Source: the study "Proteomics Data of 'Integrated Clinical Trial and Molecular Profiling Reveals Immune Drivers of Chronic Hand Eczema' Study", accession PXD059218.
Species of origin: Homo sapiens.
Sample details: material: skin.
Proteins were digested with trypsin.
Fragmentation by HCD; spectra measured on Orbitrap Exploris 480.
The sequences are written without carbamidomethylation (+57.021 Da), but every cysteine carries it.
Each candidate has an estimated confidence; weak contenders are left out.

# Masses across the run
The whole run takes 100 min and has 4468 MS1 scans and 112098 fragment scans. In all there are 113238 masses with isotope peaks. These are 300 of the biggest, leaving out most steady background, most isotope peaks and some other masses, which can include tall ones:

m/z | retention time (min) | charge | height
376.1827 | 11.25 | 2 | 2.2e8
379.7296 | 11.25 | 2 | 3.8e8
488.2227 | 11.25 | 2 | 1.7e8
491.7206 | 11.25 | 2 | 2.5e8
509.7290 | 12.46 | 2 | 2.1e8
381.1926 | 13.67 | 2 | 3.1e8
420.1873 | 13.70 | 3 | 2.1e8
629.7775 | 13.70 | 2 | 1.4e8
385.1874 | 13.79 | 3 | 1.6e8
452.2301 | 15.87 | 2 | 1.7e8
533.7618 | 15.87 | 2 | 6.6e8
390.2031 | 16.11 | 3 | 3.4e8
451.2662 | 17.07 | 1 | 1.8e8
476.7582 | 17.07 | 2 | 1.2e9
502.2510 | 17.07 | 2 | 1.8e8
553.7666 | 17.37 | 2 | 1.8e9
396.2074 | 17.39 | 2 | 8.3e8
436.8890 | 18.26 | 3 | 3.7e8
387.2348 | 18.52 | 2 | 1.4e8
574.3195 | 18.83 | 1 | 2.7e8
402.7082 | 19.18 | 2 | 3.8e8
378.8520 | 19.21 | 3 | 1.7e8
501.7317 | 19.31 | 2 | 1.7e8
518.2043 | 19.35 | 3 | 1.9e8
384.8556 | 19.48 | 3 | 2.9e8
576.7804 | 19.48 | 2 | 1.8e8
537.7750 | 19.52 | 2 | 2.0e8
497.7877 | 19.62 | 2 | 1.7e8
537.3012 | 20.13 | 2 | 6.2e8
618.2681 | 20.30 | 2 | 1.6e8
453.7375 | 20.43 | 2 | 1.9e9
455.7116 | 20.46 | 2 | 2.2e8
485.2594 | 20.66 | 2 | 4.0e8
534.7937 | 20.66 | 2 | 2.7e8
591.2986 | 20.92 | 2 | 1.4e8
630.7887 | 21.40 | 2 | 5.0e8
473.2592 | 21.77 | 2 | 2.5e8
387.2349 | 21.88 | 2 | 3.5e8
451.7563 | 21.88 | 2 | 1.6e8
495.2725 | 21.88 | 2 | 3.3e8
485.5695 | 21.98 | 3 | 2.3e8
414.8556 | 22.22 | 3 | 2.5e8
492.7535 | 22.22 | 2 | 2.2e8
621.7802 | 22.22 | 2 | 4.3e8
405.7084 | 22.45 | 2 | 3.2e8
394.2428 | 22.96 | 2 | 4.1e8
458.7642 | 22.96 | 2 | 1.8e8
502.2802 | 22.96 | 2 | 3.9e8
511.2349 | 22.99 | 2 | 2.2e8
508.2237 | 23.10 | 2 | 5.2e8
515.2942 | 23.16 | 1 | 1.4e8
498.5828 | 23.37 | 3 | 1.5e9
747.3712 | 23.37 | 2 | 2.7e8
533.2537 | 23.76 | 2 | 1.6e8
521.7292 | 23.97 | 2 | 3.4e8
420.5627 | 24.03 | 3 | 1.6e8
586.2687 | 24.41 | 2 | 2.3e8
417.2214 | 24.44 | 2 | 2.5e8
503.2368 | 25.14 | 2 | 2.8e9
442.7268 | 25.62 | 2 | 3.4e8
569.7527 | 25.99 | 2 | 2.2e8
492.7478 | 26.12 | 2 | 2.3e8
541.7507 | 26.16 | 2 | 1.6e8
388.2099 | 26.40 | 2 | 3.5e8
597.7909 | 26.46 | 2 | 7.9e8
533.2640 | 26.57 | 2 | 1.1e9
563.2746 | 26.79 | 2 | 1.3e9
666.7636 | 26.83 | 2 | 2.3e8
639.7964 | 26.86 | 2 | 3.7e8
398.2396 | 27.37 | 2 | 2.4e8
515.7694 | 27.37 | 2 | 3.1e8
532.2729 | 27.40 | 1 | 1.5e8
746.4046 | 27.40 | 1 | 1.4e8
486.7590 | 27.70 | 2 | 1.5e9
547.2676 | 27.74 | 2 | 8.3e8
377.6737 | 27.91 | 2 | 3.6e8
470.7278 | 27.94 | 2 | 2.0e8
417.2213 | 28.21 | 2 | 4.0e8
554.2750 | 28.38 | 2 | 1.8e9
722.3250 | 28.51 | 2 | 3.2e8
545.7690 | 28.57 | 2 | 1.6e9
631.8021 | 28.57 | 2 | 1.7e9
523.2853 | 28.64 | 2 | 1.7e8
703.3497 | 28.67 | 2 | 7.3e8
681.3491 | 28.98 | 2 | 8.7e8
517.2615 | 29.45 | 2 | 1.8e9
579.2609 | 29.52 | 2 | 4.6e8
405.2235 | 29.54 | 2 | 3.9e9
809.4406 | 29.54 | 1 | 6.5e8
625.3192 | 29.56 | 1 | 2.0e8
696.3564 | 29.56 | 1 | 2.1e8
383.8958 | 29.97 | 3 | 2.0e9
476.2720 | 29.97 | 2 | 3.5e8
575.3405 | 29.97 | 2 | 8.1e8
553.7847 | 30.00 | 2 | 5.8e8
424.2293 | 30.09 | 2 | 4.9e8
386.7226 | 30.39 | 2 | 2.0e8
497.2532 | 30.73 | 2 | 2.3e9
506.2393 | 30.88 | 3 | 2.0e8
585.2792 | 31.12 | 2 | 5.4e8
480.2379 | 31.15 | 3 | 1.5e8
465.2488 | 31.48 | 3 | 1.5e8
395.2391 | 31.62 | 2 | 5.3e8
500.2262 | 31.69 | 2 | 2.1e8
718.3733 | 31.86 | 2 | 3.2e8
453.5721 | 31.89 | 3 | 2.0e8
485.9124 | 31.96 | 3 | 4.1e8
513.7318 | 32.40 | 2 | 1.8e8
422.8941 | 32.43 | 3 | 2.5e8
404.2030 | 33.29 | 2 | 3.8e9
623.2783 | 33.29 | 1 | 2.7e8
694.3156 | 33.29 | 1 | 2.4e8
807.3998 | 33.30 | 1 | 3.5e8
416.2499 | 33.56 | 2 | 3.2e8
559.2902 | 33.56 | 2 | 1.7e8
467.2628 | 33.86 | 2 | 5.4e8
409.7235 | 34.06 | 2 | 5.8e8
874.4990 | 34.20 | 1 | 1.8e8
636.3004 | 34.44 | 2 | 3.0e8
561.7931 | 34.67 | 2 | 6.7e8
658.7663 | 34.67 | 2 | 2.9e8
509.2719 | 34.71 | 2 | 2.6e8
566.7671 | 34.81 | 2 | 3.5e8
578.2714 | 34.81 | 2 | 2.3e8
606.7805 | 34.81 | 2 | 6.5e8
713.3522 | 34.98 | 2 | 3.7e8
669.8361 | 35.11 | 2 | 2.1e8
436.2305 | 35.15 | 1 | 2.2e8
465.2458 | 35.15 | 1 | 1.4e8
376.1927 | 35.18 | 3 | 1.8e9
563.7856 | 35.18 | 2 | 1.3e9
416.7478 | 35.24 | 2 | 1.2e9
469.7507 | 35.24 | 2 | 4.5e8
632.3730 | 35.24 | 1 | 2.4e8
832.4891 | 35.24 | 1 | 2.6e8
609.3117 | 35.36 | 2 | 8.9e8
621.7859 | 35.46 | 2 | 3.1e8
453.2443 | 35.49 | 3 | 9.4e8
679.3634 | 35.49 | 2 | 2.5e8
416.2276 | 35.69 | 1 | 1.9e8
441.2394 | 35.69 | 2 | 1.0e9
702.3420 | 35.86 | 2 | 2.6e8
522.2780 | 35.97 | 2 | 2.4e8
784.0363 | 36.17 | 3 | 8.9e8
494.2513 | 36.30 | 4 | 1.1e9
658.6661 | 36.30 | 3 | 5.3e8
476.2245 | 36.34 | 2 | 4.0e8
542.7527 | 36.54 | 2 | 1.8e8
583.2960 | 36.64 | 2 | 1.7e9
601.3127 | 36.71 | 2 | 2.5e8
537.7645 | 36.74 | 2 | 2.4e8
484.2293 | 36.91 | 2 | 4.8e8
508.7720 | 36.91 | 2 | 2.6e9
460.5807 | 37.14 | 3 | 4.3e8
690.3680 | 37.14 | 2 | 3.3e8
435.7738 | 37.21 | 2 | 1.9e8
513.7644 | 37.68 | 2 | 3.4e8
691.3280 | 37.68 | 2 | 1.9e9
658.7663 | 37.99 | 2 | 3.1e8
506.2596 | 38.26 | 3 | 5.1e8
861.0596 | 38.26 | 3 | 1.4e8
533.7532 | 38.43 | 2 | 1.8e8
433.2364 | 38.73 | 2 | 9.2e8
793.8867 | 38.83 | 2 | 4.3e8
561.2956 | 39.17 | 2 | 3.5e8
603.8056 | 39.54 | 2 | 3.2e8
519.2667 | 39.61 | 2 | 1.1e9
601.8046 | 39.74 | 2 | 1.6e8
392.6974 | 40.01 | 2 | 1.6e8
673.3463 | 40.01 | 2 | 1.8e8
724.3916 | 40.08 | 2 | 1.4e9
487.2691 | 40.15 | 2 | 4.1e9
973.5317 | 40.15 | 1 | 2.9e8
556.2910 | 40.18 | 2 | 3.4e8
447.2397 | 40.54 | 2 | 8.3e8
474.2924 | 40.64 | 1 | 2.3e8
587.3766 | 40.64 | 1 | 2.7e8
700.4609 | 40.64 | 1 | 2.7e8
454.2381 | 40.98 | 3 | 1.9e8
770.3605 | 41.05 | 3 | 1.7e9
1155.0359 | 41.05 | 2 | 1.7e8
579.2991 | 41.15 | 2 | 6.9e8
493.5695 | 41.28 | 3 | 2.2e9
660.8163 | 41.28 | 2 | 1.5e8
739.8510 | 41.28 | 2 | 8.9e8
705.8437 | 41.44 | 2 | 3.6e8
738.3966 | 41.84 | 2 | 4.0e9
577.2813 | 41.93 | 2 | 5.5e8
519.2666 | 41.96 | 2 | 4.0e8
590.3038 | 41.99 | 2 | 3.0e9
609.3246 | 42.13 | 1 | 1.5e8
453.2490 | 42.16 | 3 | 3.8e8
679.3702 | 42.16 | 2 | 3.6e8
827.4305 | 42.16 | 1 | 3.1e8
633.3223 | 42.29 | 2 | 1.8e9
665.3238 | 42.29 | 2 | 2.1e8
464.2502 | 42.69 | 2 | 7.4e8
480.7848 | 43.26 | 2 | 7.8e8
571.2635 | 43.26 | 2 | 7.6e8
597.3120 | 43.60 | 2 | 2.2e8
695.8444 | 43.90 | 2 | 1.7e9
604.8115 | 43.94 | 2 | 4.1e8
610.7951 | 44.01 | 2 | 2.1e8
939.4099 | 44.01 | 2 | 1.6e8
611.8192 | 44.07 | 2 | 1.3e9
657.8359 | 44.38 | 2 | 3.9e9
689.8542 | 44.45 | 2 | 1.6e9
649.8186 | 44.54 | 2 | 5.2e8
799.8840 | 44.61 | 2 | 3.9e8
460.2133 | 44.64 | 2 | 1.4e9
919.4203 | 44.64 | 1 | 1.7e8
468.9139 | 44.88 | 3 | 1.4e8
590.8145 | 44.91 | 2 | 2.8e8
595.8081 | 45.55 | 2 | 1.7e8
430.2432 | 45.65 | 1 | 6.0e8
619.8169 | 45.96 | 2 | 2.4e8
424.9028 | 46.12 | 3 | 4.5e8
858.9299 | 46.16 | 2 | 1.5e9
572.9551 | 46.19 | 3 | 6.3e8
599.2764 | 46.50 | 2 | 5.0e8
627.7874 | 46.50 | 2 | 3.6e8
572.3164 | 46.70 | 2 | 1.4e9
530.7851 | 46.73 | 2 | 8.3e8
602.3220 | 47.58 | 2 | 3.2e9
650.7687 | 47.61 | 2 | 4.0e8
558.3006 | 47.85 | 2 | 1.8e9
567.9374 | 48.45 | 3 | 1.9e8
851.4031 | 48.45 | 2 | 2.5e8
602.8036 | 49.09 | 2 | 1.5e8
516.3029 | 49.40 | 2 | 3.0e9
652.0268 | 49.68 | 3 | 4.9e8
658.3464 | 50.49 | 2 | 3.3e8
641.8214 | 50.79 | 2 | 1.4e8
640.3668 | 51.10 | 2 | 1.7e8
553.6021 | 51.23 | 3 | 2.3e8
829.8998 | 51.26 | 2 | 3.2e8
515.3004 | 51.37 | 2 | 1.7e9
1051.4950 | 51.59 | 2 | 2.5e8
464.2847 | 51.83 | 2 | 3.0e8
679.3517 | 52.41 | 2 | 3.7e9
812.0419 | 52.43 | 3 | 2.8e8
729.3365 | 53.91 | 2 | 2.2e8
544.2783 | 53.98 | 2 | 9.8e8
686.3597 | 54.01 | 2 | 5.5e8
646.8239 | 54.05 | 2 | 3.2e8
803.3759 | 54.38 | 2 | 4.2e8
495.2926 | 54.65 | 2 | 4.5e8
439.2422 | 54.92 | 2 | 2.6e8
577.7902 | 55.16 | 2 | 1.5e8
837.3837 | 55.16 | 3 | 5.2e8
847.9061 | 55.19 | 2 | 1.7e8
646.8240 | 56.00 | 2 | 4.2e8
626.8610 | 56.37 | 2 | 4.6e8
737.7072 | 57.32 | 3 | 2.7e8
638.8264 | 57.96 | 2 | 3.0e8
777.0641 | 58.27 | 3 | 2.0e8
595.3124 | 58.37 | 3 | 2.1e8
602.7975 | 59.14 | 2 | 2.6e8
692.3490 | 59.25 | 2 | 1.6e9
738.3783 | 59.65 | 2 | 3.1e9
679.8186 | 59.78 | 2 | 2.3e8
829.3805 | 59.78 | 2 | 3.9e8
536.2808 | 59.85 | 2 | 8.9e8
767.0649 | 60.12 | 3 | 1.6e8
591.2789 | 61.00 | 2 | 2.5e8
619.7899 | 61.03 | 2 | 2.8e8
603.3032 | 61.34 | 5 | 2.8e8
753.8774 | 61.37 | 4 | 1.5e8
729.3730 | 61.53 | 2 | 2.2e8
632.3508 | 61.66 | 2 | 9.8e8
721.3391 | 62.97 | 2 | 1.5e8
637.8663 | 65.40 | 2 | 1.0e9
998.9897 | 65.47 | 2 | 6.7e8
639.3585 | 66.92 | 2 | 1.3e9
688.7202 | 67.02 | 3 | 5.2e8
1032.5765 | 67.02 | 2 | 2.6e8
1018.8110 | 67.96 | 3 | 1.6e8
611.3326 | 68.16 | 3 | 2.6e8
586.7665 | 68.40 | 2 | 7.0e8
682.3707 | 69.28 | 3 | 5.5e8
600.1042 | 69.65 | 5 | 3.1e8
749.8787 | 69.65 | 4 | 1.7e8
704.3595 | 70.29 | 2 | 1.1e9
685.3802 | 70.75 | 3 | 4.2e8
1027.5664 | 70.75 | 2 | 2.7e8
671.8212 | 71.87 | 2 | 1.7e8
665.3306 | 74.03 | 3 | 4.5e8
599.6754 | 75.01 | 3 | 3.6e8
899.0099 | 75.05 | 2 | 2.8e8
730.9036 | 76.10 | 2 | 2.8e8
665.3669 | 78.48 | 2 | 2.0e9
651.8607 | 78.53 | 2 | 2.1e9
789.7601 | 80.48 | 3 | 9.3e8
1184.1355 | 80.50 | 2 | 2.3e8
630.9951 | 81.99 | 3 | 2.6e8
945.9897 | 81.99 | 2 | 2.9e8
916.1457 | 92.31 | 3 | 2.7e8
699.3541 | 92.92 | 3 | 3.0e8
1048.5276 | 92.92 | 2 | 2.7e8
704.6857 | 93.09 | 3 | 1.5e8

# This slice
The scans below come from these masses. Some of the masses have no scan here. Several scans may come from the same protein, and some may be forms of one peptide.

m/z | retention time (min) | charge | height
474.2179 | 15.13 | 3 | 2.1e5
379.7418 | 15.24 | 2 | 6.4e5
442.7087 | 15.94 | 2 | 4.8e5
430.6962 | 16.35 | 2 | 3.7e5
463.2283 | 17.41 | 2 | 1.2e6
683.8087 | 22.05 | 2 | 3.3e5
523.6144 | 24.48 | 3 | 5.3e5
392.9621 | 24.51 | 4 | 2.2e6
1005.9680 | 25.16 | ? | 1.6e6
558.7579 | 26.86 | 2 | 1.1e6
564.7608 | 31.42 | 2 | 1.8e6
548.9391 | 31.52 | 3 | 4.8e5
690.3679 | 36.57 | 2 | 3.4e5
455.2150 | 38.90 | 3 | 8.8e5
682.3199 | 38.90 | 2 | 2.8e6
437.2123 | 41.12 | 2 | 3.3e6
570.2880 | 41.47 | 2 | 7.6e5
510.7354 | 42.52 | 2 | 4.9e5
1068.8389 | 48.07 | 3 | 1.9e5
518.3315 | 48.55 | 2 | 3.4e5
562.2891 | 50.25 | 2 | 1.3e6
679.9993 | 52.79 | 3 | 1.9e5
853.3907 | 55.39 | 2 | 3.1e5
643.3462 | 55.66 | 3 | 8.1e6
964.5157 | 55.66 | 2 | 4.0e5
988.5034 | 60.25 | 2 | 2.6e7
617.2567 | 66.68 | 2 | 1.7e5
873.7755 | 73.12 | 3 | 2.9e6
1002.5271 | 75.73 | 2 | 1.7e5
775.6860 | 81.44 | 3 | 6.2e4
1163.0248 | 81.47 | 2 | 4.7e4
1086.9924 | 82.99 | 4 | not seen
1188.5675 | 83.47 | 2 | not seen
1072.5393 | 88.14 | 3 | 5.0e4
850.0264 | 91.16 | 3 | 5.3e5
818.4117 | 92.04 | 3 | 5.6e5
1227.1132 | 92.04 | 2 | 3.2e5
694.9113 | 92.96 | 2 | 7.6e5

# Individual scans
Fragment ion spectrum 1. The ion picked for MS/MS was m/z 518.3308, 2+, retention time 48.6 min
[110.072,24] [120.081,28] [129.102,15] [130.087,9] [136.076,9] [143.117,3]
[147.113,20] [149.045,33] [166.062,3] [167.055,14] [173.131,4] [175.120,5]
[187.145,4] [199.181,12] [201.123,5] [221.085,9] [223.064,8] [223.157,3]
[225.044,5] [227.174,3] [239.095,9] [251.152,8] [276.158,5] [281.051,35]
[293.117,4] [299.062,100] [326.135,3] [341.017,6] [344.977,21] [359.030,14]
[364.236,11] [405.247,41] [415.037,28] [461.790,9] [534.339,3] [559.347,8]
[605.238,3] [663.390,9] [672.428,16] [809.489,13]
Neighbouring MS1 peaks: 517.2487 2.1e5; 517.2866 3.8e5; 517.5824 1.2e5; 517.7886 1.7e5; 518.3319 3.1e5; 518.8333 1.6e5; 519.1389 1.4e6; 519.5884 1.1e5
Annotated peaks: 405.25 [y7²⁺], 110.07 [immonium H], 147.11 [y1], 672.43 [y6], 129.10 [y1-H2O], 809.49 [y7], 199.18 [a2], 364.24 [b3], 461.79 [y8²⁺], 130.09 [y1-NH3], 559.35 [y5], 276.16 [y2], 227.17 [b2]
Assignment: LLHLLGLEK
Assignment confidence: 99%
Protein: Ultra-long-chain fatty acid omega-hydroxylase (CYP4F22, Q6NT55)

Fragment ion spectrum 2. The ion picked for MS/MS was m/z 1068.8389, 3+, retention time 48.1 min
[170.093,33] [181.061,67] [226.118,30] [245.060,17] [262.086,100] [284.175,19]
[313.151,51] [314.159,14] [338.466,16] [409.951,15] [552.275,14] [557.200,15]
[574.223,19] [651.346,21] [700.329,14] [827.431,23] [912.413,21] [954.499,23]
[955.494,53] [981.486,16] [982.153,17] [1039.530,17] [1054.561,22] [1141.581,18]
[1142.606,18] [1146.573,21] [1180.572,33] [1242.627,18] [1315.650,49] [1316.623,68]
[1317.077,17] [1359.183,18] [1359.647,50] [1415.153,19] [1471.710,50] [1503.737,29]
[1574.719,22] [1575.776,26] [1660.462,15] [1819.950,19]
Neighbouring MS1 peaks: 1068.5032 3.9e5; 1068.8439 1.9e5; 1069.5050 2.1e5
Annotated peaks: 262.09 [b2], 955.49 [y8], 313.15 [int(PQS)], 1471.71 [b15], 1315.65 [y26²⁺], 226.12 [int(PQ)], 1503.74 [y13], 827.43 [y7], 1574.72 [y14], 1054.56 [y9], 1146.57 [y22²⁺], 912.41 [b9], 284.18 [y2], 574.22 [b5], 1141.58 [y10], 1242.63 [y11], 1359.18 [y27²⁺], 245.06 [b2-NH3], 981.49 [y29³⁺], 557.20 [b5-NH3]
Assignment: NM[Oxidation]PQSPAAVNTGVSTSAACTTSVQSDDLLHK isolated at M+1
Assignment confidence: 90%
Protein: Collagen alpha-1(XVII) chain (COL17A1, Q9UMD9)

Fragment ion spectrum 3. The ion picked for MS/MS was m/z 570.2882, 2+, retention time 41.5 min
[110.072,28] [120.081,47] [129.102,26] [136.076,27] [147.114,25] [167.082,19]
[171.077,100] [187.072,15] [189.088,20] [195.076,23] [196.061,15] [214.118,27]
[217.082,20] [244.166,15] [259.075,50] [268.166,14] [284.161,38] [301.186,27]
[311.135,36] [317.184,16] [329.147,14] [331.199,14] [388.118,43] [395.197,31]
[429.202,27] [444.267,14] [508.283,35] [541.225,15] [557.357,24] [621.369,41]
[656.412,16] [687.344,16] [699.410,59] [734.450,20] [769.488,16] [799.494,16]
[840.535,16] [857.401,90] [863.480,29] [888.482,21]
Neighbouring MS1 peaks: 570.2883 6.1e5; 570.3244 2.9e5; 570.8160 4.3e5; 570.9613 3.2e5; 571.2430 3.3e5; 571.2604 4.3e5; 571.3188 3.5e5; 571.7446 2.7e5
Annotated peaks: 259.08 [b2-H2O], 388.12 [b3-H2O], 621.37 [y5], 508.28 [y4], 395.20 [y3], 129.10 [y1-H2O], 147.11 [y1], 734.45 [y6], 799.49 [y7-CH4SO], 331.20 [y3-CH4SO]
Assignment: EM[Oxidation]ELLIM[Oxidation]TK
Assignment confidence: 99%
Protein: Collagen alpha-1(XVII) chain (COL17A1, Q9UMD9)

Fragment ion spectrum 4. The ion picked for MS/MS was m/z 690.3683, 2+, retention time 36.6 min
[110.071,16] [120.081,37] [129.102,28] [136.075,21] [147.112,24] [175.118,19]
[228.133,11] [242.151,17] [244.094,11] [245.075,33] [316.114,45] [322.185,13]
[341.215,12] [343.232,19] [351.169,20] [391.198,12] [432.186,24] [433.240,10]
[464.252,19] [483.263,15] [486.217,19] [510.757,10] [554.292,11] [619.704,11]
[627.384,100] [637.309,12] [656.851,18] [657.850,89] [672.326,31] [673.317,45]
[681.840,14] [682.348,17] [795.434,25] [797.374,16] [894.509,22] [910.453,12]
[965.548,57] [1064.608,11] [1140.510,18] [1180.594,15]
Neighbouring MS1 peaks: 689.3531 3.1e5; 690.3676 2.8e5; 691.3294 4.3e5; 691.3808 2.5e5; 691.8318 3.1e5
Annotated peaks: 965.55 [y9], 316.11 [b3], 245.08 [b2], 129.10 [y1-H2O], 795.43 [y7], 147.11 [y1], 894.51 [y8], 486.22 [b5], 682.35 [prec-NH3²⁺+i], 242.15 [int(AVA)], 110.07 [immonium H], 483.26 [y4], 681.84 [prec-NH3²⁺], 341.22 [int(VLQ)], 1064.61 [y10]
Assignment: DEAVAVLQAHQAK
Assignment confidence: 99%
Protein: Polyadenylate-binding protein 1 (PABPC1, P11940) (or a close relative)

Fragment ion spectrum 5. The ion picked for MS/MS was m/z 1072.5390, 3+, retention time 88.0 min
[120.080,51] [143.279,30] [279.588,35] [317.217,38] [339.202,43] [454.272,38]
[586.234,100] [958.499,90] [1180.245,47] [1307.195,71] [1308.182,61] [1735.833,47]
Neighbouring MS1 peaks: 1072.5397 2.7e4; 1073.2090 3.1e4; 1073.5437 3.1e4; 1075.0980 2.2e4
Annotated peaks: 586.23 [b5-NH3], 958.50 [y9], 1307.20 [y24²⁺], 1735.83 [y16], 339.20 [int(LPQ)], 317.22 [y3]
Assignment: QCSNLPSELPQLLPDLESHVPWASEALGK
Assignment confidence: 60%
Protein: Isoform 2 of Cytosolic phospholipase A2 beta (PLA2G4B, P0C869-7) (or a close relative), if the peptide is right

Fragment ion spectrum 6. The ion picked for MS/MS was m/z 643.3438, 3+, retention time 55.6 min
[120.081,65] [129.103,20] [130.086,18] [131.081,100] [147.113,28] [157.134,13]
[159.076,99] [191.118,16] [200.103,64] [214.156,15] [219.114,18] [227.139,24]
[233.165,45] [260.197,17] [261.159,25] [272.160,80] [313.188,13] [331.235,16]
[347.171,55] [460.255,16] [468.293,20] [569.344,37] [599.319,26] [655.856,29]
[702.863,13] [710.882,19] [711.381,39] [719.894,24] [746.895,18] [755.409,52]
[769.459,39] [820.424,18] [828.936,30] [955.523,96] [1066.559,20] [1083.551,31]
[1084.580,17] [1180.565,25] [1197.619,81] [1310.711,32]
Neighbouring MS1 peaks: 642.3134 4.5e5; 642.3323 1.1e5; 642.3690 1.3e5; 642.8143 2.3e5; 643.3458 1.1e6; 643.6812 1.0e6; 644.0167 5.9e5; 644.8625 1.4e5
Annotated peaks: 711.38 [y6], 147.11 [y1], 468.29 [y4], 129.10 [y1-H2O], 130.09 [y1-NH3], 260.20 [y2], 331.24 [y3]
Assignment: [Gln->pyro-Glu]-QAIMKLNGHQLENHALK
Assignment confidence: 90%
Protein: Insulin-like growth factor 2 mRNA-binding protein 1 (IGF2BP1, Q9NZI8)

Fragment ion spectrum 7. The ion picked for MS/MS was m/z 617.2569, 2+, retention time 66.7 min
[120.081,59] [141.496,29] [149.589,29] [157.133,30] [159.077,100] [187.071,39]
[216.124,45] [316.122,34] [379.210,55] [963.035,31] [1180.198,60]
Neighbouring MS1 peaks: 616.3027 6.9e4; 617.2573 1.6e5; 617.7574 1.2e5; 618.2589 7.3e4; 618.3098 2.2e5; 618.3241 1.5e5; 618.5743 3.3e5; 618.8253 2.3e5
Annotated peaks: 159.08 [b2]
Assignment: SASGEDDPCAPK
Assignment confidence: 60%
Protein: Zinc finger protein 541 (ZNF541, Q9H0D2), if the peptide is right

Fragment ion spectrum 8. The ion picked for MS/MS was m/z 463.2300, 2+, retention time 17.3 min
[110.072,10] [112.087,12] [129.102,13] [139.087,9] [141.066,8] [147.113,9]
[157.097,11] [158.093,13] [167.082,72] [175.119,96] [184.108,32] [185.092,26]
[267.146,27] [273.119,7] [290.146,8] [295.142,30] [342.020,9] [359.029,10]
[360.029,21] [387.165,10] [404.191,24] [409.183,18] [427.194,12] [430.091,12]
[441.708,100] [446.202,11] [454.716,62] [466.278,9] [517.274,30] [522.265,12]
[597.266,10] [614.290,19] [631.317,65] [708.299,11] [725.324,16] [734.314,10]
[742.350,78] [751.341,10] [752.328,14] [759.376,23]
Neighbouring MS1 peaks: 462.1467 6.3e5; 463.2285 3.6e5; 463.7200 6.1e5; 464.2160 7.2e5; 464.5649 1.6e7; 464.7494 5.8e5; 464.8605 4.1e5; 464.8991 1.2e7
Annotated peaks: 175.12 [y1], 167.08 [int(PS[Dehydrated])], 631.32 [y5], 454.72 [prec-NH3²⁺], 517.27 [y4], 295.14 [b3], 267.15 [a3], 614.29 [y5-NH3], 409.18 [b4], 158.09 [y1-NH3], 112.09 [immonium R-NH3], 751.34 [b7], 734.31 [b7-NH3], 139.09 [int(PS[Dehydrated]-CO)], 290.15 [y2], 273.12 [y2-NH3]
Assignment: QPS[Dehydrated]NNLDR
Assignment confidence: 85%
Protein: Protein kinase C alpha type (PRKCA, P17252)

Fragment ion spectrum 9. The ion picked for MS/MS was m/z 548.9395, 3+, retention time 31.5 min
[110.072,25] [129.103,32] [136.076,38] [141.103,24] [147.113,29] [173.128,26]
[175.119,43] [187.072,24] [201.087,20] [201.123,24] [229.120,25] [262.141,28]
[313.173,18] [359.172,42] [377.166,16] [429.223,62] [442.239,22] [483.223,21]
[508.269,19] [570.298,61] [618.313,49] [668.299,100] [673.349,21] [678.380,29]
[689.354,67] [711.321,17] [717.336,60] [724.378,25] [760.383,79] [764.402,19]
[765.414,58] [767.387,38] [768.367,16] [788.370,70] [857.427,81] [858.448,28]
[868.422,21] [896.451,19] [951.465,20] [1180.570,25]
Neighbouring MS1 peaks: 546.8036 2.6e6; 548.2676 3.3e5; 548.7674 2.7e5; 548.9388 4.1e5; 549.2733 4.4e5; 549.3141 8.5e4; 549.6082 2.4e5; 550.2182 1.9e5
Annotated peaks: 857.43 [y9], 760.38 [y8], 788.37 [b7], 689.35 [y7], 429.22 [y9²⁺], 570.30 [b5], 717.34 [b6], 618.31 [y6], 359.17 [b6²⁺], 129.10 [y1-H2O], 147.11 [y1], 262.14 [y2], 724.38 [b7-CH4SO], 229.12 [int(DL)], 201.12 [int(DL-CO)], 187.07 [int(AD)], 483.22 [int(PAAGAD)]
Assignment: DRLQGM[Oxidation]APAAGADLDK
Assignment confidence: 98%
Protein: Collagen alpha-1(XVII) chain (COL17A1, Q9UMD9)

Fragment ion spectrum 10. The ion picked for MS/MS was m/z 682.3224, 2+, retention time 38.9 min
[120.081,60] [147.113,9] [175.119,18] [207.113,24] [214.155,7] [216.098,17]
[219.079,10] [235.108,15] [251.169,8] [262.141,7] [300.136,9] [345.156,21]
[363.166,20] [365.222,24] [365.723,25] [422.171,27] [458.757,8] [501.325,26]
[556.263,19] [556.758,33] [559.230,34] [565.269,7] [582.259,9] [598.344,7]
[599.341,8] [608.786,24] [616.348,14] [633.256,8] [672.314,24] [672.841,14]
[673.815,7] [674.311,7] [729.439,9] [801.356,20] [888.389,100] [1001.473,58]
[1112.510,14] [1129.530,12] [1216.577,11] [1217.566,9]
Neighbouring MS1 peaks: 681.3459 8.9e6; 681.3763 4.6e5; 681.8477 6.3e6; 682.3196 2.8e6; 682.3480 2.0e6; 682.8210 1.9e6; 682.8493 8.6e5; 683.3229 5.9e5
Annotated peaks: 888.39 [y7], 120.08 [immonium F], 1001.47 [y8], 559.23 [y4], 556.76 [y9-NH3²⁺], 422.17 [y3], 608.79 [y10²⁺], 672.31 [y5], 207.11 [a2], 345.16 [b3-H2O], 363.17 [b3], 801.36 [y6], 556.26 [y9-H2O²⁺], 216.10 [int(SQ)], 235.11 [b2], 1112.51 [y9-NH3], 1129.53 [y9], 147.11 [y1], 674.31 [b6-H2O], 565.27 [y9²⁺], 262.14 [y2]
Assignment: FSQLSELHCDK
Assignment confidence: 99%
Protein: Hemoglobin subunit delta (HBD, P02042) (or a close relative)

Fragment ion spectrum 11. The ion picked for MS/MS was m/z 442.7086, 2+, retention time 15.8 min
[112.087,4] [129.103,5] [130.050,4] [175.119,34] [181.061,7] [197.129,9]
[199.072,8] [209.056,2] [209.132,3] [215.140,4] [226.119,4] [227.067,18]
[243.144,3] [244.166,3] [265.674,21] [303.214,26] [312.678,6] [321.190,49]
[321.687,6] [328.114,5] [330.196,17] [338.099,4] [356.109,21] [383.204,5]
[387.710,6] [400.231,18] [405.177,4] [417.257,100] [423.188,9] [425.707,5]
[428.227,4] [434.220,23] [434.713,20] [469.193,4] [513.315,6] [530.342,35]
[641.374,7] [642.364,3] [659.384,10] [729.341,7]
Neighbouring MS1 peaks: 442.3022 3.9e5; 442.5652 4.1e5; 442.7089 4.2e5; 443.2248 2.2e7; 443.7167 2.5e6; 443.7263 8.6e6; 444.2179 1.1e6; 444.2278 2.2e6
Annotated peaks: 175.12 [y1], 112.09 [immonium R-NH3]
Assignment: EFASSSTR
Assignment confidence: 60%
Protein: Collagen alpha-1(XVII) chain (COL17A1, Q9UMD9), if the peptide is right

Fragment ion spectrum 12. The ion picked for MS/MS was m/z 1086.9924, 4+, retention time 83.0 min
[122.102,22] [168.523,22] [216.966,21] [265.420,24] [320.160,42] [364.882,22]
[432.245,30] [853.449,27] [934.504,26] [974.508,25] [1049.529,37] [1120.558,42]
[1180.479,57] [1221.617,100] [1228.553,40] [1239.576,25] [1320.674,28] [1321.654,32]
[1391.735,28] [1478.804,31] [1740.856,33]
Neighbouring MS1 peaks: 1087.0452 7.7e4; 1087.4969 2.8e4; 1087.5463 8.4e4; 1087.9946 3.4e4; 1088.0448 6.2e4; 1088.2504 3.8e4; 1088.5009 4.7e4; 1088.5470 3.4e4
Annotated peaks: -
Assignment: no reliable match

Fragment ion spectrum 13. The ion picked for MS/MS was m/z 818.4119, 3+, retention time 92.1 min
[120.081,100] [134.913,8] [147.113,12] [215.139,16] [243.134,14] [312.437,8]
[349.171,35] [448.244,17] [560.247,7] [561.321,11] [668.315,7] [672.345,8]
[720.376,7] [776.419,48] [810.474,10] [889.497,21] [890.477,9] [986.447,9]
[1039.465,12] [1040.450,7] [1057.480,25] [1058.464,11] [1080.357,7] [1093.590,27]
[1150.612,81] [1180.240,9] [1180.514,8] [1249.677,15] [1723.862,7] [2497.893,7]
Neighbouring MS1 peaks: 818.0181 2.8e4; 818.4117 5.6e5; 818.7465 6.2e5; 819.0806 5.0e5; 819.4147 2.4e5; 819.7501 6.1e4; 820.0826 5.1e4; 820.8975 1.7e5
Annotated peaks: 120.08 [immonium F], 1150.61 [y11], 776.42 [y7], 349.17 [y3], 1093.59 [y10], 1057.48 [b11], 889.50 [y8], 448.24 [y4], 215.14 [a2], 1249.68 [y12], 243.13 [b2], 147.11 [y1], 1039.47 [b11-H2O], 561.32 [y5], 986.45 [b10], 1040.45 [b11-NH3]
Assignment: EIIDTNGAGDAFVGGFLSQLVSDK
Assignment confidence: 99%
Protein: Adenosine kinase (ADK, P55263)

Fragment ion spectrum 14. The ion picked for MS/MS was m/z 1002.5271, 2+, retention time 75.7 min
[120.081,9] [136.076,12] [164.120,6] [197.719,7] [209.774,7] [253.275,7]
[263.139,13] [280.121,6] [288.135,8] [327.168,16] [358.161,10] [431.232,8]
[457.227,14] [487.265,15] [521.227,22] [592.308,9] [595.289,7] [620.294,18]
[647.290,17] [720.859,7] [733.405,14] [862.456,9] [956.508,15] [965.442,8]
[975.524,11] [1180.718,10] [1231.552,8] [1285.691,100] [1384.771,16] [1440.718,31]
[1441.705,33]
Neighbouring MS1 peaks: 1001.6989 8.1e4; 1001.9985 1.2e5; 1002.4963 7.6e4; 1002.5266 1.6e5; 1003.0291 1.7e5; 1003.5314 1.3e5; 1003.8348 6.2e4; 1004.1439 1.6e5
Annotated peaks: 1285.69 [y12], 521.23 [b4], 620.29 [b5], 1384.77 [y13], 733.41 [y7], 263.14 [b2], 136.08 [immonium Y], 975.52 [y9], 358.16 [int(VEE)], 862.46 [y8], 120.08 [immonium F]
Assignment: YVEEVVPNVIEPSFGLGR
Assignment confidence: 90%
Protein: Glycine--tRNA ligase (GARS1, P41250)

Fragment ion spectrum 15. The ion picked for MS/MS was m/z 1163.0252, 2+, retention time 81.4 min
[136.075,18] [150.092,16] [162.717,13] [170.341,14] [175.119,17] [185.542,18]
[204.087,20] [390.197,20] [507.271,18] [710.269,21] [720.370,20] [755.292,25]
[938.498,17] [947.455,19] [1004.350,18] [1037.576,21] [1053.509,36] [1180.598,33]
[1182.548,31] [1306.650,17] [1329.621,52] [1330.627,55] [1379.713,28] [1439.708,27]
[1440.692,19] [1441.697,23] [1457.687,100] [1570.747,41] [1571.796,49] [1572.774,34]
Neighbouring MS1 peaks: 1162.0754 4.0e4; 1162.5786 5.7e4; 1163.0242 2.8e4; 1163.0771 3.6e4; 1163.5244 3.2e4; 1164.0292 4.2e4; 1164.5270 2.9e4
Annotated peaks: 1457.69 [y12], 1330.63 [y11+i], 1329.62 [y11], 1570.75 [y13], 1053.51 [y9], 1182.55 [y10], 755.29 [b6], 720.37 [y6], 507.27 [y4], 136.08 [immonium Y], 938.50 [y8], 175.12 [y1]
Assignment: YGM[Oxidation]NCLIQFEDFANVNAFR
Assignment confidence: 99%
Protein: NADP-dependent malic enzyme (ME1, P48163)

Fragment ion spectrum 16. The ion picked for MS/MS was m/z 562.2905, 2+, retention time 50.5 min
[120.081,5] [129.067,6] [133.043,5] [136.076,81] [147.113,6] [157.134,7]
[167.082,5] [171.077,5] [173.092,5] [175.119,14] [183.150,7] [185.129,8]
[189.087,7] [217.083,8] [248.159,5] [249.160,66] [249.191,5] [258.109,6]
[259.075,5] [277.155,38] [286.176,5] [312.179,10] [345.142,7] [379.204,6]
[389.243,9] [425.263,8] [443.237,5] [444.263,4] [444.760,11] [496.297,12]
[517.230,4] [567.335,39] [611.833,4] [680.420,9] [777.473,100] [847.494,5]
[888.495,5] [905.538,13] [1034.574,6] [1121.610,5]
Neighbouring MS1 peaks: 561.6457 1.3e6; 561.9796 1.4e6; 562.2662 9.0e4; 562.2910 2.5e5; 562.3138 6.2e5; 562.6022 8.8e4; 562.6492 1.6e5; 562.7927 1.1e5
Annotated peaks: 147.11 [y1], 379.20 [y3], 847.49 [y7], 259.08 [b2-H2O], 248.16 [y2]
Assignment: EM[Oxidation]ELLIMTK
Assignment confidence: 90%
Protein: Collagen alpha-1(XVII) chain (COL17A1, Q9UMD9)

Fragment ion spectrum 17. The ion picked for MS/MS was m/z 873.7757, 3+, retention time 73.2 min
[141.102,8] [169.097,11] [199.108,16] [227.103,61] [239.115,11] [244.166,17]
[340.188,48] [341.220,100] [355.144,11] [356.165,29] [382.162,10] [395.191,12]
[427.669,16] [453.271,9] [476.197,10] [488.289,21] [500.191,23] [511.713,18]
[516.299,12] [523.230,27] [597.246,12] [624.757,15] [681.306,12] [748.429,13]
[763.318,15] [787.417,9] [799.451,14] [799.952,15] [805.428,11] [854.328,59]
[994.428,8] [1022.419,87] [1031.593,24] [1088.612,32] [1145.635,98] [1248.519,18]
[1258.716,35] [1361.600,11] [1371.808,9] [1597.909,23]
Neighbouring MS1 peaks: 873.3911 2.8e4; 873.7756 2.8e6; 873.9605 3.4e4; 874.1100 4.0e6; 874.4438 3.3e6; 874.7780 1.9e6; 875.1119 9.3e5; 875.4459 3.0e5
Annotated peaks: 341.22 [y3], 1145.64 [y11], 1022.42 [b9], 227.10 [int(PE)], 854.33 [b7], 340.19 [int(PEL)], 1258.72 [y12], 1088.61 [y10], 523.23 [int(PPCPA)], 1031.59 [y9], 500.19 [b4], 1597.91 [y15], 488.29 [y4], 1248.52 [b11], 511.71 [b9²⁺], 244.17 [y2], 427.67 [b7²⁺], 199.11 [int(PE-CO)], 799.95 [y15²⁺+i], 624.76 [b11²⁺], 799.45 [y15²⁺], 748.43 [y6], 681.31 [b12²⁺], 597.25 [b5], 395.19 [int(PAPE)], 516.30 [y9²⁺], 1361.60 [b12], 169.10 [int(PA)], 355.14 [int(CPP)], 239.12 [b2], 476.20 [b8²⁺], 1371.81 [y13], 453.27 [int(PELL)], 141.10 [int(PA-CO)], 994.43 [a9]
Assignment: THTCPPCPAPELLGGPSVFLFPPK
Assignment confidence: 99%
Protein: Immunoglobulin gamma-1 heavy chain (P0DOX5) (or a close relative)

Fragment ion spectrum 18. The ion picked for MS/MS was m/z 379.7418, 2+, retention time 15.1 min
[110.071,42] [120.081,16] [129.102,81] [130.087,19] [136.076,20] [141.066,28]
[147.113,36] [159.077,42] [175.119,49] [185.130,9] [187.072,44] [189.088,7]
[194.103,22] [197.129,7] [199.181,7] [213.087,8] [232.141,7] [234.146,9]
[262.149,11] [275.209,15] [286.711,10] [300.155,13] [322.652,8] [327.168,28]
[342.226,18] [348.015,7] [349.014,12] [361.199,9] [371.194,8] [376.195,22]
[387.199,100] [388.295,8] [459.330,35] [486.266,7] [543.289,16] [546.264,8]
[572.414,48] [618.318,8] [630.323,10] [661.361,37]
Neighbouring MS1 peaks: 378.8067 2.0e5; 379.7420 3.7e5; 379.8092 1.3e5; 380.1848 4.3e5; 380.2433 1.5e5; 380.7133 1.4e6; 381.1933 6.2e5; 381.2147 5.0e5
Annotated peaks: 129.10 [y1-H2O], 572.41 [y5], 187.07 [b2], 159.08 [a2], 147.11 [y1], 459.33 [y4], 130.09 [y1-NH3], 342.23 [y6-H2O²⁺], 275.21 [y2], 300.16 [b3], 286.71 [y5²⁺], 388.30 [y3], 371.19 [b4]
Assignment: GELALKK
Assignment confidence: 99%
Protein: DNA-dependent protein kinase catalytic subunit (PRKDC, P78527)

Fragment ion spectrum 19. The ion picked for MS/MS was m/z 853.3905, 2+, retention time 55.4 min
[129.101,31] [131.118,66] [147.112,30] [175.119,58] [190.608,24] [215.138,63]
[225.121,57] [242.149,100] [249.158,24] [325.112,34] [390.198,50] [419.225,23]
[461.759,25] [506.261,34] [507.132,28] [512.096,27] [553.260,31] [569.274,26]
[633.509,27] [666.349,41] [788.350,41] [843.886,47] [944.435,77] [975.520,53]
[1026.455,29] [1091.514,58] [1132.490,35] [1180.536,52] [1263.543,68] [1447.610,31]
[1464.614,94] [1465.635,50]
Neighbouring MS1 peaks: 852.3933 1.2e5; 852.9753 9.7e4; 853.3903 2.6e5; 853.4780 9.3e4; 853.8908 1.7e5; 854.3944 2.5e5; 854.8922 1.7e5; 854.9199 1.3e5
Annotated peaks: 242.15 [b2], 1464.61 [y13], 944.44 [y8], 1263.54 [y11], 1091.51 [y9], 225.12 [b2-NH3], 390.20 [y4], 666.35 [y6], 129.10 [y1-H2O], 553.26 [y5], 1447.61 [y13-NH3], 147.11 [y1]
Assignment: IQNSGDFYDLYGGEK
Assignment confidence: 99%
Protein: Isoform 3 of Tyrosine-protein phosphatase non-receptor type 6 (PTPN6, P29350-2) (or a close relative)

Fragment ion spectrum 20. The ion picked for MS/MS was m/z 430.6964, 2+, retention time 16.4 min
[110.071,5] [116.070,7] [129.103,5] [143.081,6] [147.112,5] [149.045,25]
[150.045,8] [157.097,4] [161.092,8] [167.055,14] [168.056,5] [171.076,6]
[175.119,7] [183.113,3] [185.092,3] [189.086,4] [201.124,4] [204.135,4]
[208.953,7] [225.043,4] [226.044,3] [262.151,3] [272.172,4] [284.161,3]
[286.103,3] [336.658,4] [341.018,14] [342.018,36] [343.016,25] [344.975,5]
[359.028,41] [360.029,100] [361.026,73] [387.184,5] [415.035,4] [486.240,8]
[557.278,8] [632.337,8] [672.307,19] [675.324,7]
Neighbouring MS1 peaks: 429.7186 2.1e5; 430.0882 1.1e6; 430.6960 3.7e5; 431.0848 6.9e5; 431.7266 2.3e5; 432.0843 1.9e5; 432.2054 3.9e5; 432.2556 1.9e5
Annotated peaks: 672.31 [y6], 557.28 [y5], 161.09 [a2], 486.24 [y4], 175.12 [y1], 171.08 [b2-H2O], 387.18 [y7²⁺], 110.07 [immonium H], 189.09 [b2], 336.66 [y6²⁺], 286.10 [b3-H2O], 262.15 [y2]
Assignment: STDASHSR
Assignment confidence: 99%
Protein: Collagen alpha-1(XVII) chain (COL17A1, Q9UMD9)

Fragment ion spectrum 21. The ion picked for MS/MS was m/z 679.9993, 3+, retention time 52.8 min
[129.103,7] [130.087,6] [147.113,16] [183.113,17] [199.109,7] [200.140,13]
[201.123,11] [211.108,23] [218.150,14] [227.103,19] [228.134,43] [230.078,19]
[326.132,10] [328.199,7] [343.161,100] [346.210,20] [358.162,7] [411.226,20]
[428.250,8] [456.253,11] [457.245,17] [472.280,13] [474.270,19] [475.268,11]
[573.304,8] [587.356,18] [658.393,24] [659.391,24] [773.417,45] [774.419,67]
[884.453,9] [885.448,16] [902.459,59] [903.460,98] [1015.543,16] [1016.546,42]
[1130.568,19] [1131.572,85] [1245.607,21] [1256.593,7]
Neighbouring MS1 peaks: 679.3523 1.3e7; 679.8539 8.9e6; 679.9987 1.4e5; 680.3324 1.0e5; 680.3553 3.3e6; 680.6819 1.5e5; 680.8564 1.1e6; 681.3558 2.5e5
Annotated peaks: 227.10 [b2], 147.11 [y1], 472.28 [y4], 884.45 [b8], 199.11 [a2], 129.10 [y1-H2O], 130.09 [y1-NH3]
Assignment: PEVTCVVVDVSHEDPEVK
Assignment confidence: 60%
Protein: Immunoglobulin gamma-1 heavy chain (P0DOX5) (or a close relative), if the peptide is right

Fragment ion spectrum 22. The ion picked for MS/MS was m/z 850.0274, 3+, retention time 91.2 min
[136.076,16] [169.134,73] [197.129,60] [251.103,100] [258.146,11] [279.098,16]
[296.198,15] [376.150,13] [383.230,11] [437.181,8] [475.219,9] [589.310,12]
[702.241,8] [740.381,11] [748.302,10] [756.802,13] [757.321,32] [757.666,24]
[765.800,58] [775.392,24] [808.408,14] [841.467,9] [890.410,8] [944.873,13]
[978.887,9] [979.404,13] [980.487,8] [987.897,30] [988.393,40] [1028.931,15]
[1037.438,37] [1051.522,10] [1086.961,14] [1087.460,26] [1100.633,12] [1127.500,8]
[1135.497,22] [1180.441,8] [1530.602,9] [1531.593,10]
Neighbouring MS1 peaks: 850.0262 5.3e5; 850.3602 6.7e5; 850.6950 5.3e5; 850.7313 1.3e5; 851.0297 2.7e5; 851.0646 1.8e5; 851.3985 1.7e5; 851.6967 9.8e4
Annotated peaks: 251.10 [a2], 169.13 [int(PV-CO)], 197.13 [int(PV)], 765.80 [y12²⁺], 988.39 [y16²⁺+i], 1037.44 [y17²⁺], 987.90 [y16²⁺], 1087.46 [y18²⁺+i], 775.39 [y6], 1135.50 [y19²⁺], 279.10 [b2], 136.08 [immonium Y], 296.20 [int(PVV)], 1028.93 [y17-NH3²⁺], 1086.96 [y18²⁺], 376.15 [b3], 756.80 [y12-H2O²⁺], 589.31 [y5], 383.23 [int(PVVS)], 258.15 [y2-NH3], 1531.59 [y12+i], 978.89 [y16-H2O²⁺], 475.22 [b4], 1530.60 [y12], 890.41 [y7]
Assignment: DYPVVSIEDPFDQDDWGAWQK + a potassium ion in place of a proton (+37.956 Da) (site open)
Assignment confidence: 40%
Protein: Alpha-enolase (ENO1, P06733), if the peptide is right

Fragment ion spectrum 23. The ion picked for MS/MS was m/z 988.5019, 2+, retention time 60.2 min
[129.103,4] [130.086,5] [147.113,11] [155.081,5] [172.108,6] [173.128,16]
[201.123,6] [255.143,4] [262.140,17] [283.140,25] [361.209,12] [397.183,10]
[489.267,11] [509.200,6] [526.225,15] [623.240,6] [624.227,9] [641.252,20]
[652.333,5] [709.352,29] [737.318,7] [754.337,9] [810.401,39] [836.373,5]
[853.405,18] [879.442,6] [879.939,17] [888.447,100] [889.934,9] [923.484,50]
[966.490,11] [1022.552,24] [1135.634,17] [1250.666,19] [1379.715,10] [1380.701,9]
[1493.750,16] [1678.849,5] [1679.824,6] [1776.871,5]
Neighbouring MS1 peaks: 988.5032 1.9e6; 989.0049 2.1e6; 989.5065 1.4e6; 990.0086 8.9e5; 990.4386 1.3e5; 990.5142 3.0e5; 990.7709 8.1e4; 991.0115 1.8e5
Annotated peaks: 888.45 [y16²⁺], 923.48 [y8], 810.40 [y7], 709.35 [y6], 283.14 [int(PGQ)], 1022.55 [y9], 641.25 [int(PGQNED)], 1250.67 [y11], 879.94 [y16-NH3²⁺], 1135.63 [y10], 262.14 [y2], 173.13 [a2], 1493.75 [y13], 526.23 [int(PGQNE)], 361.21 [y3], 489.27 [y4], 147.11 [y1], 1379.72 [y12], 397.18 [int(PGQN)], 879.44 [y16-H2O²⁺], 201.12 [b2], 155.08 [int(PG)], 652.33 [y5], 130.09 [y1-NH3], 129.10 [y1-H2O]
Assignment: SLPGQNEDLVLTGYQVDK
Assignment confidence: 99%
Protein: Cystatin-A (CSTA, P01040)

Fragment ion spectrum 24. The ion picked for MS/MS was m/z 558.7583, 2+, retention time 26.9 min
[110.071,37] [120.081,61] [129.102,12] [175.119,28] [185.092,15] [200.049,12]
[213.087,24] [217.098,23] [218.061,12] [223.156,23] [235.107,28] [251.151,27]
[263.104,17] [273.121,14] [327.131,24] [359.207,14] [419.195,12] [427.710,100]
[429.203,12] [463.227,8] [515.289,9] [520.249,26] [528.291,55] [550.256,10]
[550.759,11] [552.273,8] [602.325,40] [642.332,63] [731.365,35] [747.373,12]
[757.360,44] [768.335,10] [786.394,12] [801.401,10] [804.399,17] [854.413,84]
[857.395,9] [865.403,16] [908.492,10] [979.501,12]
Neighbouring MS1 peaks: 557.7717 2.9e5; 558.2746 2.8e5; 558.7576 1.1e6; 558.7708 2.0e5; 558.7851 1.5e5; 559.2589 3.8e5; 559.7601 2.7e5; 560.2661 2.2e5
Annotated peaks: 427.71 [y7²⁺], 854.41 [y7], 642.33 [y5], 120.08 [immonium F], 528.29 [y4], 757.36 [y6], 175.12 [y1], 235.11 [a2], 327.13 [int(PDN)], 213.09 [int(DP)], 263.10 [b2], 185.09 [int(DP-CO)], 419.20 [y7-NH3²⁺]
Assignment: FDPDNPQQR
Assignment confidence: 99%
Protein: Ultra-long-chain fatty acid omega-hydroxylase (CYP4F22, Q6NT55)

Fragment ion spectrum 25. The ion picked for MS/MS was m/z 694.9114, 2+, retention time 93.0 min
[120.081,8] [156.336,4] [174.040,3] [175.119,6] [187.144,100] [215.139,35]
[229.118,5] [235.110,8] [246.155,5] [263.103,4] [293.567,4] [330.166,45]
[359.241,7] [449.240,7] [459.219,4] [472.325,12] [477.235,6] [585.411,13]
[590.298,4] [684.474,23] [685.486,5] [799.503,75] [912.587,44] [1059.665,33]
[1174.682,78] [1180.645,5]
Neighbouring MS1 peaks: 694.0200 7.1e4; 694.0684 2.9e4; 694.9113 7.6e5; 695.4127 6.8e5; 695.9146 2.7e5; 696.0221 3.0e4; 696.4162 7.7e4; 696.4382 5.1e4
Annotated peaks: 187.14 [a2], 1174.68 [y10], 799.50 [y7], 330.17 [b3], 912.59 [y8], 215.14 [b2], 1059.67 [y9], 684.47 [y6], 585.41 [y5], 472.33 [y4], 235.11 [int(DF-CO)], 120.08 [immonium F], 449.24 [a4], 359.24 [y3], 477.24 [b4], 175.12 [y1], 229.12 [int(LD)], 246.16 [y2], 263.10 [int(DF)], 459.22 [b4-H2O]
Assignment: TLDFIDVLLLAR
Assignment confidence: 99%
Protein: Ultra-long-chain fatty acid omega-hydroxylase (CYP4F22, Q6NT55)

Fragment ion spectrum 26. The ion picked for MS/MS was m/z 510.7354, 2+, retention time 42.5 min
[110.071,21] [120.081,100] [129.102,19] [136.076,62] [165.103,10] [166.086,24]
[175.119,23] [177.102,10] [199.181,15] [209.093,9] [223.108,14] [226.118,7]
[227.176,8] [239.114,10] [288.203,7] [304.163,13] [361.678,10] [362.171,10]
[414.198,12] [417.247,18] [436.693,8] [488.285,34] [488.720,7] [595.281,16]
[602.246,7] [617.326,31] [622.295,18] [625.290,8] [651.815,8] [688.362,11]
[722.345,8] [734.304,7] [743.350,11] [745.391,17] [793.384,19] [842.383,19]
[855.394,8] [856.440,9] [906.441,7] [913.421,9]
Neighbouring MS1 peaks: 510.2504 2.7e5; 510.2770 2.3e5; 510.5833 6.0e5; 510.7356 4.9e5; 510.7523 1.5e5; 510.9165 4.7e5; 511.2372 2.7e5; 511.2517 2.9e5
Annotated peaks: 120.08 [immonium F], 166.09 [y1], 223.11 [y2], 855.39 [b8], 226.12 [b2-NH3], 602.25 [b5]
Assignment: NKDDELT[Dehydrated]GF
Assignment confidence: 30%
Protein: Cystatin-A (CSTA, P01040), if the peptide is right

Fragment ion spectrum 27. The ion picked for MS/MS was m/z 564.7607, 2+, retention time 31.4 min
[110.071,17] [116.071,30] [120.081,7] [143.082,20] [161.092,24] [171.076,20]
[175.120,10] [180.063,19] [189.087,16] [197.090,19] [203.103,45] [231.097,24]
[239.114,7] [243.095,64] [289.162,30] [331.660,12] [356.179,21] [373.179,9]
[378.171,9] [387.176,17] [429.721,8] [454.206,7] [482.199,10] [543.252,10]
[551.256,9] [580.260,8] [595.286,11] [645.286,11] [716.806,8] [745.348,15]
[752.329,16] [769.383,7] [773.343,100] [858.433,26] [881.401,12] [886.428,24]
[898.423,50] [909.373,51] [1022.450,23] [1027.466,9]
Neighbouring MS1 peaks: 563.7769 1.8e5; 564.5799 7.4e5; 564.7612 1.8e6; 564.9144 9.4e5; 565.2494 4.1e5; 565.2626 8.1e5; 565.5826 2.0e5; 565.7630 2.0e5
Annotated peaks: 203.10 [b2], 745.35 [y5-H2O], 175.12 [y1], 1027.47 [y7], 373.18 [y5-H2O²⁺]
Assignment: TTYWICER
Assignment confidence: 65%
Protein: C-type lectin domain family 17, member A (CLEC17A, Q6ZS10), if the peptide is right

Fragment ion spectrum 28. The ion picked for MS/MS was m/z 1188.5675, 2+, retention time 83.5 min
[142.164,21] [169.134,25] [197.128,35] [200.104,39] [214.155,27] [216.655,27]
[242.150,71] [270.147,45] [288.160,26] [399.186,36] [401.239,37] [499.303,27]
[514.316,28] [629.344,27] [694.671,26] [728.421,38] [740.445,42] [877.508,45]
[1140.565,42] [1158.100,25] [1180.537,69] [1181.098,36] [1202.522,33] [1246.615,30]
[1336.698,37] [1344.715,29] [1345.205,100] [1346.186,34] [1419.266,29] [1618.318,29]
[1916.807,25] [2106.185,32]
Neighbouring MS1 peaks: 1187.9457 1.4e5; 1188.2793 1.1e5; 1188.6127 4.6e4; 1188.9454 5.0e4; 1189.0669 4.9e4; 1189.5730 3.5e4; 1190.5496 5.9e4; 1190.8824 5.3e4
Annotated peaks: 270.15 [b3-H2O], 728.42 [b7], 401.24 [b4], 514.32 [b5], 629.34 [b6], 288.16 [b3]
Assignment: SSILLDVKPWDDETDMAQLEA
Assignment confidence: 90%
Protein: Elongation factor 1-delta (EEF1D, P29692)

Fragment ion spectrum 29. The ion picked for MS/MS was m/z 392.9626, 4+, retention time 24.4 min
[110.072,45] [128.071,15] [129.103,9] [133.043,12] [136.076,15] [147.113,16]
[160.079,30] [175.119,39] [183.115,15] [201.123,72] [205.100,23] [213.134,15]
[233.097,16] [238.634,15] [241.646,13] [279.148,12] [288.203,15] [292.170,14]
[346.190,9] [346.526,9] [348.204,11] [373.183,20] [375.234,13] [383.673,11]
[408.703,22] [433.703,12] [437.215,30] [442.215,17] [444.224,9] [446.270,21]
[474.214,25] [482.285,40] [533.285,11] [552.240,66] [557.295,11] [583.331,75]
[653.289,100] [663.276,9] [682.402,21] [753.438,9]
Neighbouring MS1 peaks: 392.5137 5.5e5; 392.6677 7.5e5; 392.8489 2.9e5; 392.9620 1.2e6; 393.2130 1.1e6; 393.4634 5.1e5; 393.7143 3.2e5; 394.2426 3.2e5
Annotated peaks: 583.33 [y5], 201.12 [int(VT)], 110.07 [immonium H], 482.29 [y4], 175.12 [y1], 408.70 [b8²⁺], 682.40 [y6], 373.18 [b7²⁺], 213.13 [y3²⁺], 288.20 [y2], 183.12 [int(VT-H2O)], 238.63 [b4²⁺], 292.17 [y5²⁺], 241.65 [y4²⁺], 533.29 [b5], 348.20 [b3], 346.53 [y10³⁺+i], 753.44 [y7], 444.22 [b9²⁺], 346.19 [y10³⁺]
Assignment: PIHQGPDAAVTGHIR
Assignment confidence: 90%
Protein: Coatomer subunit beta (COPB1, P53618)

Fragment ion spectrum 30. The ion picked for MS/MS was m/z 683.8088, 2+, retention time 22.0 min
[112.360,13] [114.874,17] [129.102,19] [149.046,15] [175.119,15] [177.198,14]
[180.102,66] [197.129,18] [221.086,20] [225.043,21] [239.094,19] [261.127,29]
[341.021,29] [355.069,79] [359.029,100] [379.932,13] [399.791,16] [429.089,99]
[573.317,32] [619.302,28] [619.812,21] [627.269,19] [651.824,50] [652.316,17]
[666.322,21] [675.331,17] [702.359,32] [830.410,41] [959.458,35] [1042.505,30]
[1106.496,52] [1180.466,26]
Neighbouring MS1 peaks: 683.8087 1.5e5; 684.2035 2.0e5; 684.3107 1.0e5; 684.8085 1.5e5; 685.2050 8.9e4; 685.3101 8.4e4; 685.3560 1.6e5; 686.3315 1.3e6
Annotated peaks: 1106.50 [y9], 830.41 [y7], 959.46 [y8], 573.32 [y5], 702.36 [y6], 261.13 [b2], 627.27 [y10²⁺], 197.13 [b2-CH4SO], 175.12 [y1]
Assignment: LM[Oxidation]M[Oxidation]EQENGNLR
Assignment confidence: 99%
Protein: Collagen alpha-1(XVII) chain (COL17A1, Q9UMD9)

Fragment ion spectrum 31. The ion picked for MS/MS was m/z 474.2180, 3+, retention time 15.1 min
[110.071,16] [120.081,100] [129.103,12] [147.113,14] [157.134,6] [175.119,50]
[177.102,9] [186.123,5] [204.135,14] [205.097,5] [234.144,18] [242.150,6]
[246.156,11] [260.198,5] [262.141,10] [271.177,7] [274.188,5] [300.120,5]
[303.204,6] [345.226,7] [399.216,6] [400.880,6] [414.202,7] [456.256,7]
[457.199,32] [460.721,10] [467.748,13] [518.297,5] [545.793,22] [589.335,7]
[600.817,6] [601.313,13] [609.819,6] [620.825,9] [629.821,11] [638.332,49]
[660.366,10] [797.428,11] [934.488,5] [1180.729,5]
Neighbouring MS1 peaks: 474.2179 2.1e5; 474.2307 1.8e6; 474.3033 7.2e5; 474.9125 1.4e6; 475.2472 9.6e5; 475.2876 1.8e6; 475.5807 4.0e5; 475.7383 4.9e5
Annotated peaks: 175.12 [y1], 110.07 [immonium H], 460.72 [y9²⁺]
Assignment: GAM[Oxidation]GPAGPDGHQGPR
Assignment confidence: 60%
Protein: Collagen alpha-1(XVII) chain (COL17A1, Q9UMD9), if the peptide is right
Likely co-fragmented peptide: FGQGVHHAASQVGK, 3+, precursor 474.91. Ions: 147.11 [y1], 204.14 [y2], 205.10 [b2], 303.20 [y3], 518.30 [y5], 660.37 [y7], 797.43 [y8], 934.49 [y9]

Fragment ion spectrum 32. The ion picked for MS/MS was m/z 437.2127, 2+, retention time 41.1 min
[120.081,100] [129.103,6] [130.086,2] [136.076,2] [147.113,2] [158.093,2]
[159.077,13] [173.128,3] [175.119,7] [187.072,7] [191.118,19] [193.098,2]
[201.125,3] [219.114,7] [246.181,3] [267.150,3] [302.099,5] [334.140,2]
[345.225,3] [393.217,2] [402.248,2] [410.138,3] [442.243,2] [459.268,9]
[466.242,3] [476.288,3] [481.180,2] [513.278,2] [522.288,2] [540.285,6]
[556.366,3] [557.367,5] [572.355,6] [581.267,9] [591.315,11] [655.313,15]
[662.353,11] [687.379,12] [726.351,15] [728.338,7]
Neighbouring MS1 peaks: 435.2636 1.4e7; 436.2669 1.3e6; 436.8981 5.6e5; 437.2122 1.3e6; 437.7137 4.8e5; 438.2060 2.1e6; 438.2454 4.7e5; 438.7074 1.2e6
Annotated peaks: 120.08 [immonium F], 191.12 [a2], 726.35 [y6], 655.31 [y5], 159.08 [int(AD-CO)], 662.35 [y6-CH4SO], 591.32 [y5-CH4SO], 219.11 [b2], 187.07 [int(AD)], 129.10 [y1-H2O], 540.29 [y4], 410.14 [int(DFM[Oxidation])], 476.29 [y4-CH4SO], 246.18 [y2], 393.22 [y3], 334.14 [b3], 147.11 [y1], 130.09 [y1-NH3]
Assignment: FADFM[Oxidation]VK
Assignment confidence: 99%
Protein: Glycine--tRNA ligase (GARS1, P41250)

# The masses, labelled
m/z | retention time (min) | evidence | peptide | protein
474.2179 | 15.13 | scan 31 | GAM[Oxidation]GPAGPDGHQGPR (uncertain) | COL17A1, if the peptide is right
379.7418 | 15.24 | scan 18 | GELALKK | PRKDC
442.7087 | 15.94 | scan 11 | EFASSSTR (uncertain) | COL17A1, if the peptide is right
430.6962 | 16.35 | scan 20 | STDASHSR | COL17A1
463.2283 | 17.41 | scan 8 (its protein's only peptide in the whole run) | QPS[Dehydrated]NNLDR | PRKCA (rests on one peptide)
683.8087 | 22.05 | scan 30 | LM[Oxidation]M[Oxidation]EQENGNLR | COL17A1
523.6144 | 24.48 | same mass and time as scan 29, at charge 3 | PIHQGPDAAVTGHIR | COPB1
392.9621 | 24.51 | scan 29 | PIHQGPDAAVTGHIR | COPB1
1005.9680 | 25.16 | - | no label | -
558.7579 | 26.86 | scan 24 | FDPDNPQQR | CYP4F22
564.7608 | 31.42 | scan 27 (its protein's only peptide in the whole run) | TTYWICER (uncertain) | CLEC17A, if the peptide is right (rests on one peptide)
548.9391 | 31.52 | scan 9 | DRLQGM[Oxidation]APAAGADLDK | COL17A1
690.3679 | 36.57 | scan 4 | DEAVAVLQAHQAK | PABPC1 (or a close relative)
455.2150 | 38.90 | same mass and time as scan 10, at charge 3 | FSQLSELHCDK | HBD (or a close relative)
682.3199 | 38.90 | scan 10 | FSQLSELHCDK | HBD (or a close relative)
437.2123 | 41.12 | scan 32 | FADFM[Oxidation]VK | GARS1
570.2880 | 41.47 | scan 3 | EM[Oxidation]ELLIM[Oxidation]TK | COL17A1
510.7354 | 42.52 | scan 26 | NKDDELT[Dehydrated]GF (only a guess) | CSTA, if the peptide is right
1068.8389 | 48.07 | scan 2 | NM[Oxidation]PQSPAAVNTGVSTSAACTTSVQSDDLLHK isolated at M+1 | COL17A1
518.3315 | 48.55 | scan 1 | LLHLLGLEK | CYP4F22
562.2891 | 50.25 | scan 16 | EM[Oxidation]ELLIMTK | COL17A1
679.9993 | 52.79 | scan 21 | PEVTCVVVDVSHEDPEVK (uncertain) | Immunoglobulin gamma-1 heavy chain (P0DOX5) (or a close relative), if the peptide is right
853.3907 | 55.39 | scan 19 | IQNSGDFYDLYGGEK | PTPN6 (or a close relative)
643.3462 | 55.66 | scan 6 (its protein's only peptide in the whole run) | [Gln->pyro-Glu]-QAIMKLNGHQLENHALK | IGF2BP1 (rests on one peptide)
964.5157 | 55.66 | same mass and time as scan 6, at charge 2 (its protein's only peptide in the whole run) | [Gln->pyro-Glu]-QAIMKLNGHQLENHALK | IGF2BP1 (rests on one peptide)
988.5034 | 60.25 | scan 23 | SLPGQNEDLVLTGYQVDK | CSTA
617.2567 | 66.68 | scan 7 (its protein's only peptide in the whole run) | SASGEDDPCAPK (uncertain) | ZNF541, if the peptide is right (rests on one peptide)
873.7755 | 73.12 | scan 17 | THTCPPCPAPELLGGPSVFLFPPK | Immunoglobulin gamma-1 heavy chain (P0DOX5) (or a close relative)
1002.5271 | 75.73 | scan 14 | YVEEVVPNVIEPSFGLGR | GARS1
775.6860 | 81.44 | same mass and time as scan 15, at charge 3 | YGM[Oxidation]NCLIQFEDFANVNAFR | ME1
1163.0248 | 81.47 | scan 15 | YGM[Oxidation]NCLIQFEDFANVNAFR | ME1
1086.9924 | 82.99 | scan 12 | no label | -
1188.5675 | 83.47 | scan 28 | SSILLDVKPWDDETDMAQLEA | EEF1D
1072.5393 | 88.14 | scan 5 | QCSNLPSELPQLLPDLESHVPWASEALGK (uncertain) | PLA2G4B (or a close relative), if the peptide is right
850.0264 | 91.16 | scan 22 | DYPVVSIEDPFDQDDWGAWQK with a potassium ion in place of a proton (+37.956 Da) (unlocalised) (only a guess) | ENO1, if the peptide is right
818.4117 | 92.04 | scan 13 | EIIDTNGAGDAFVGGFLSQLVSDK | ADK
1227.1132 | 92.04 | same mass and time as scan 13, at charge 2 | EIIDTNGAGDAFVGGFLSQLVSDK | ADK
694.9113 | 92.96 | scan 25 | TLDFIDVLLLAR | CYP4F22

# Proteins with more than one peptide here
- Scans 1, 24 and 25: 3 peptides of Ultra-long-chain fatty acid omega-hydroxylase (CYP4F22, Q6NT55). These scans cover residues 8-16, 302-313 and 452-460 of its 531 residues.
- Scans 2, 3, 9, 16, 20 and 30: 5 peptides of Collagen alpha-1(XVII) chain (COL17A1, Q9UMD9). These scans cover residues 310-340, 357-365, 522-537, 556-566 and 1283-1290 of its 1497 residues. Scans 11 and 31 may belong here too.
- Scans 14 and 32: 2 peptides of Glycine--tRNA ligase (GARS1, P41250). These scans cover residues 198-204 and 566-583 of its 739 residues.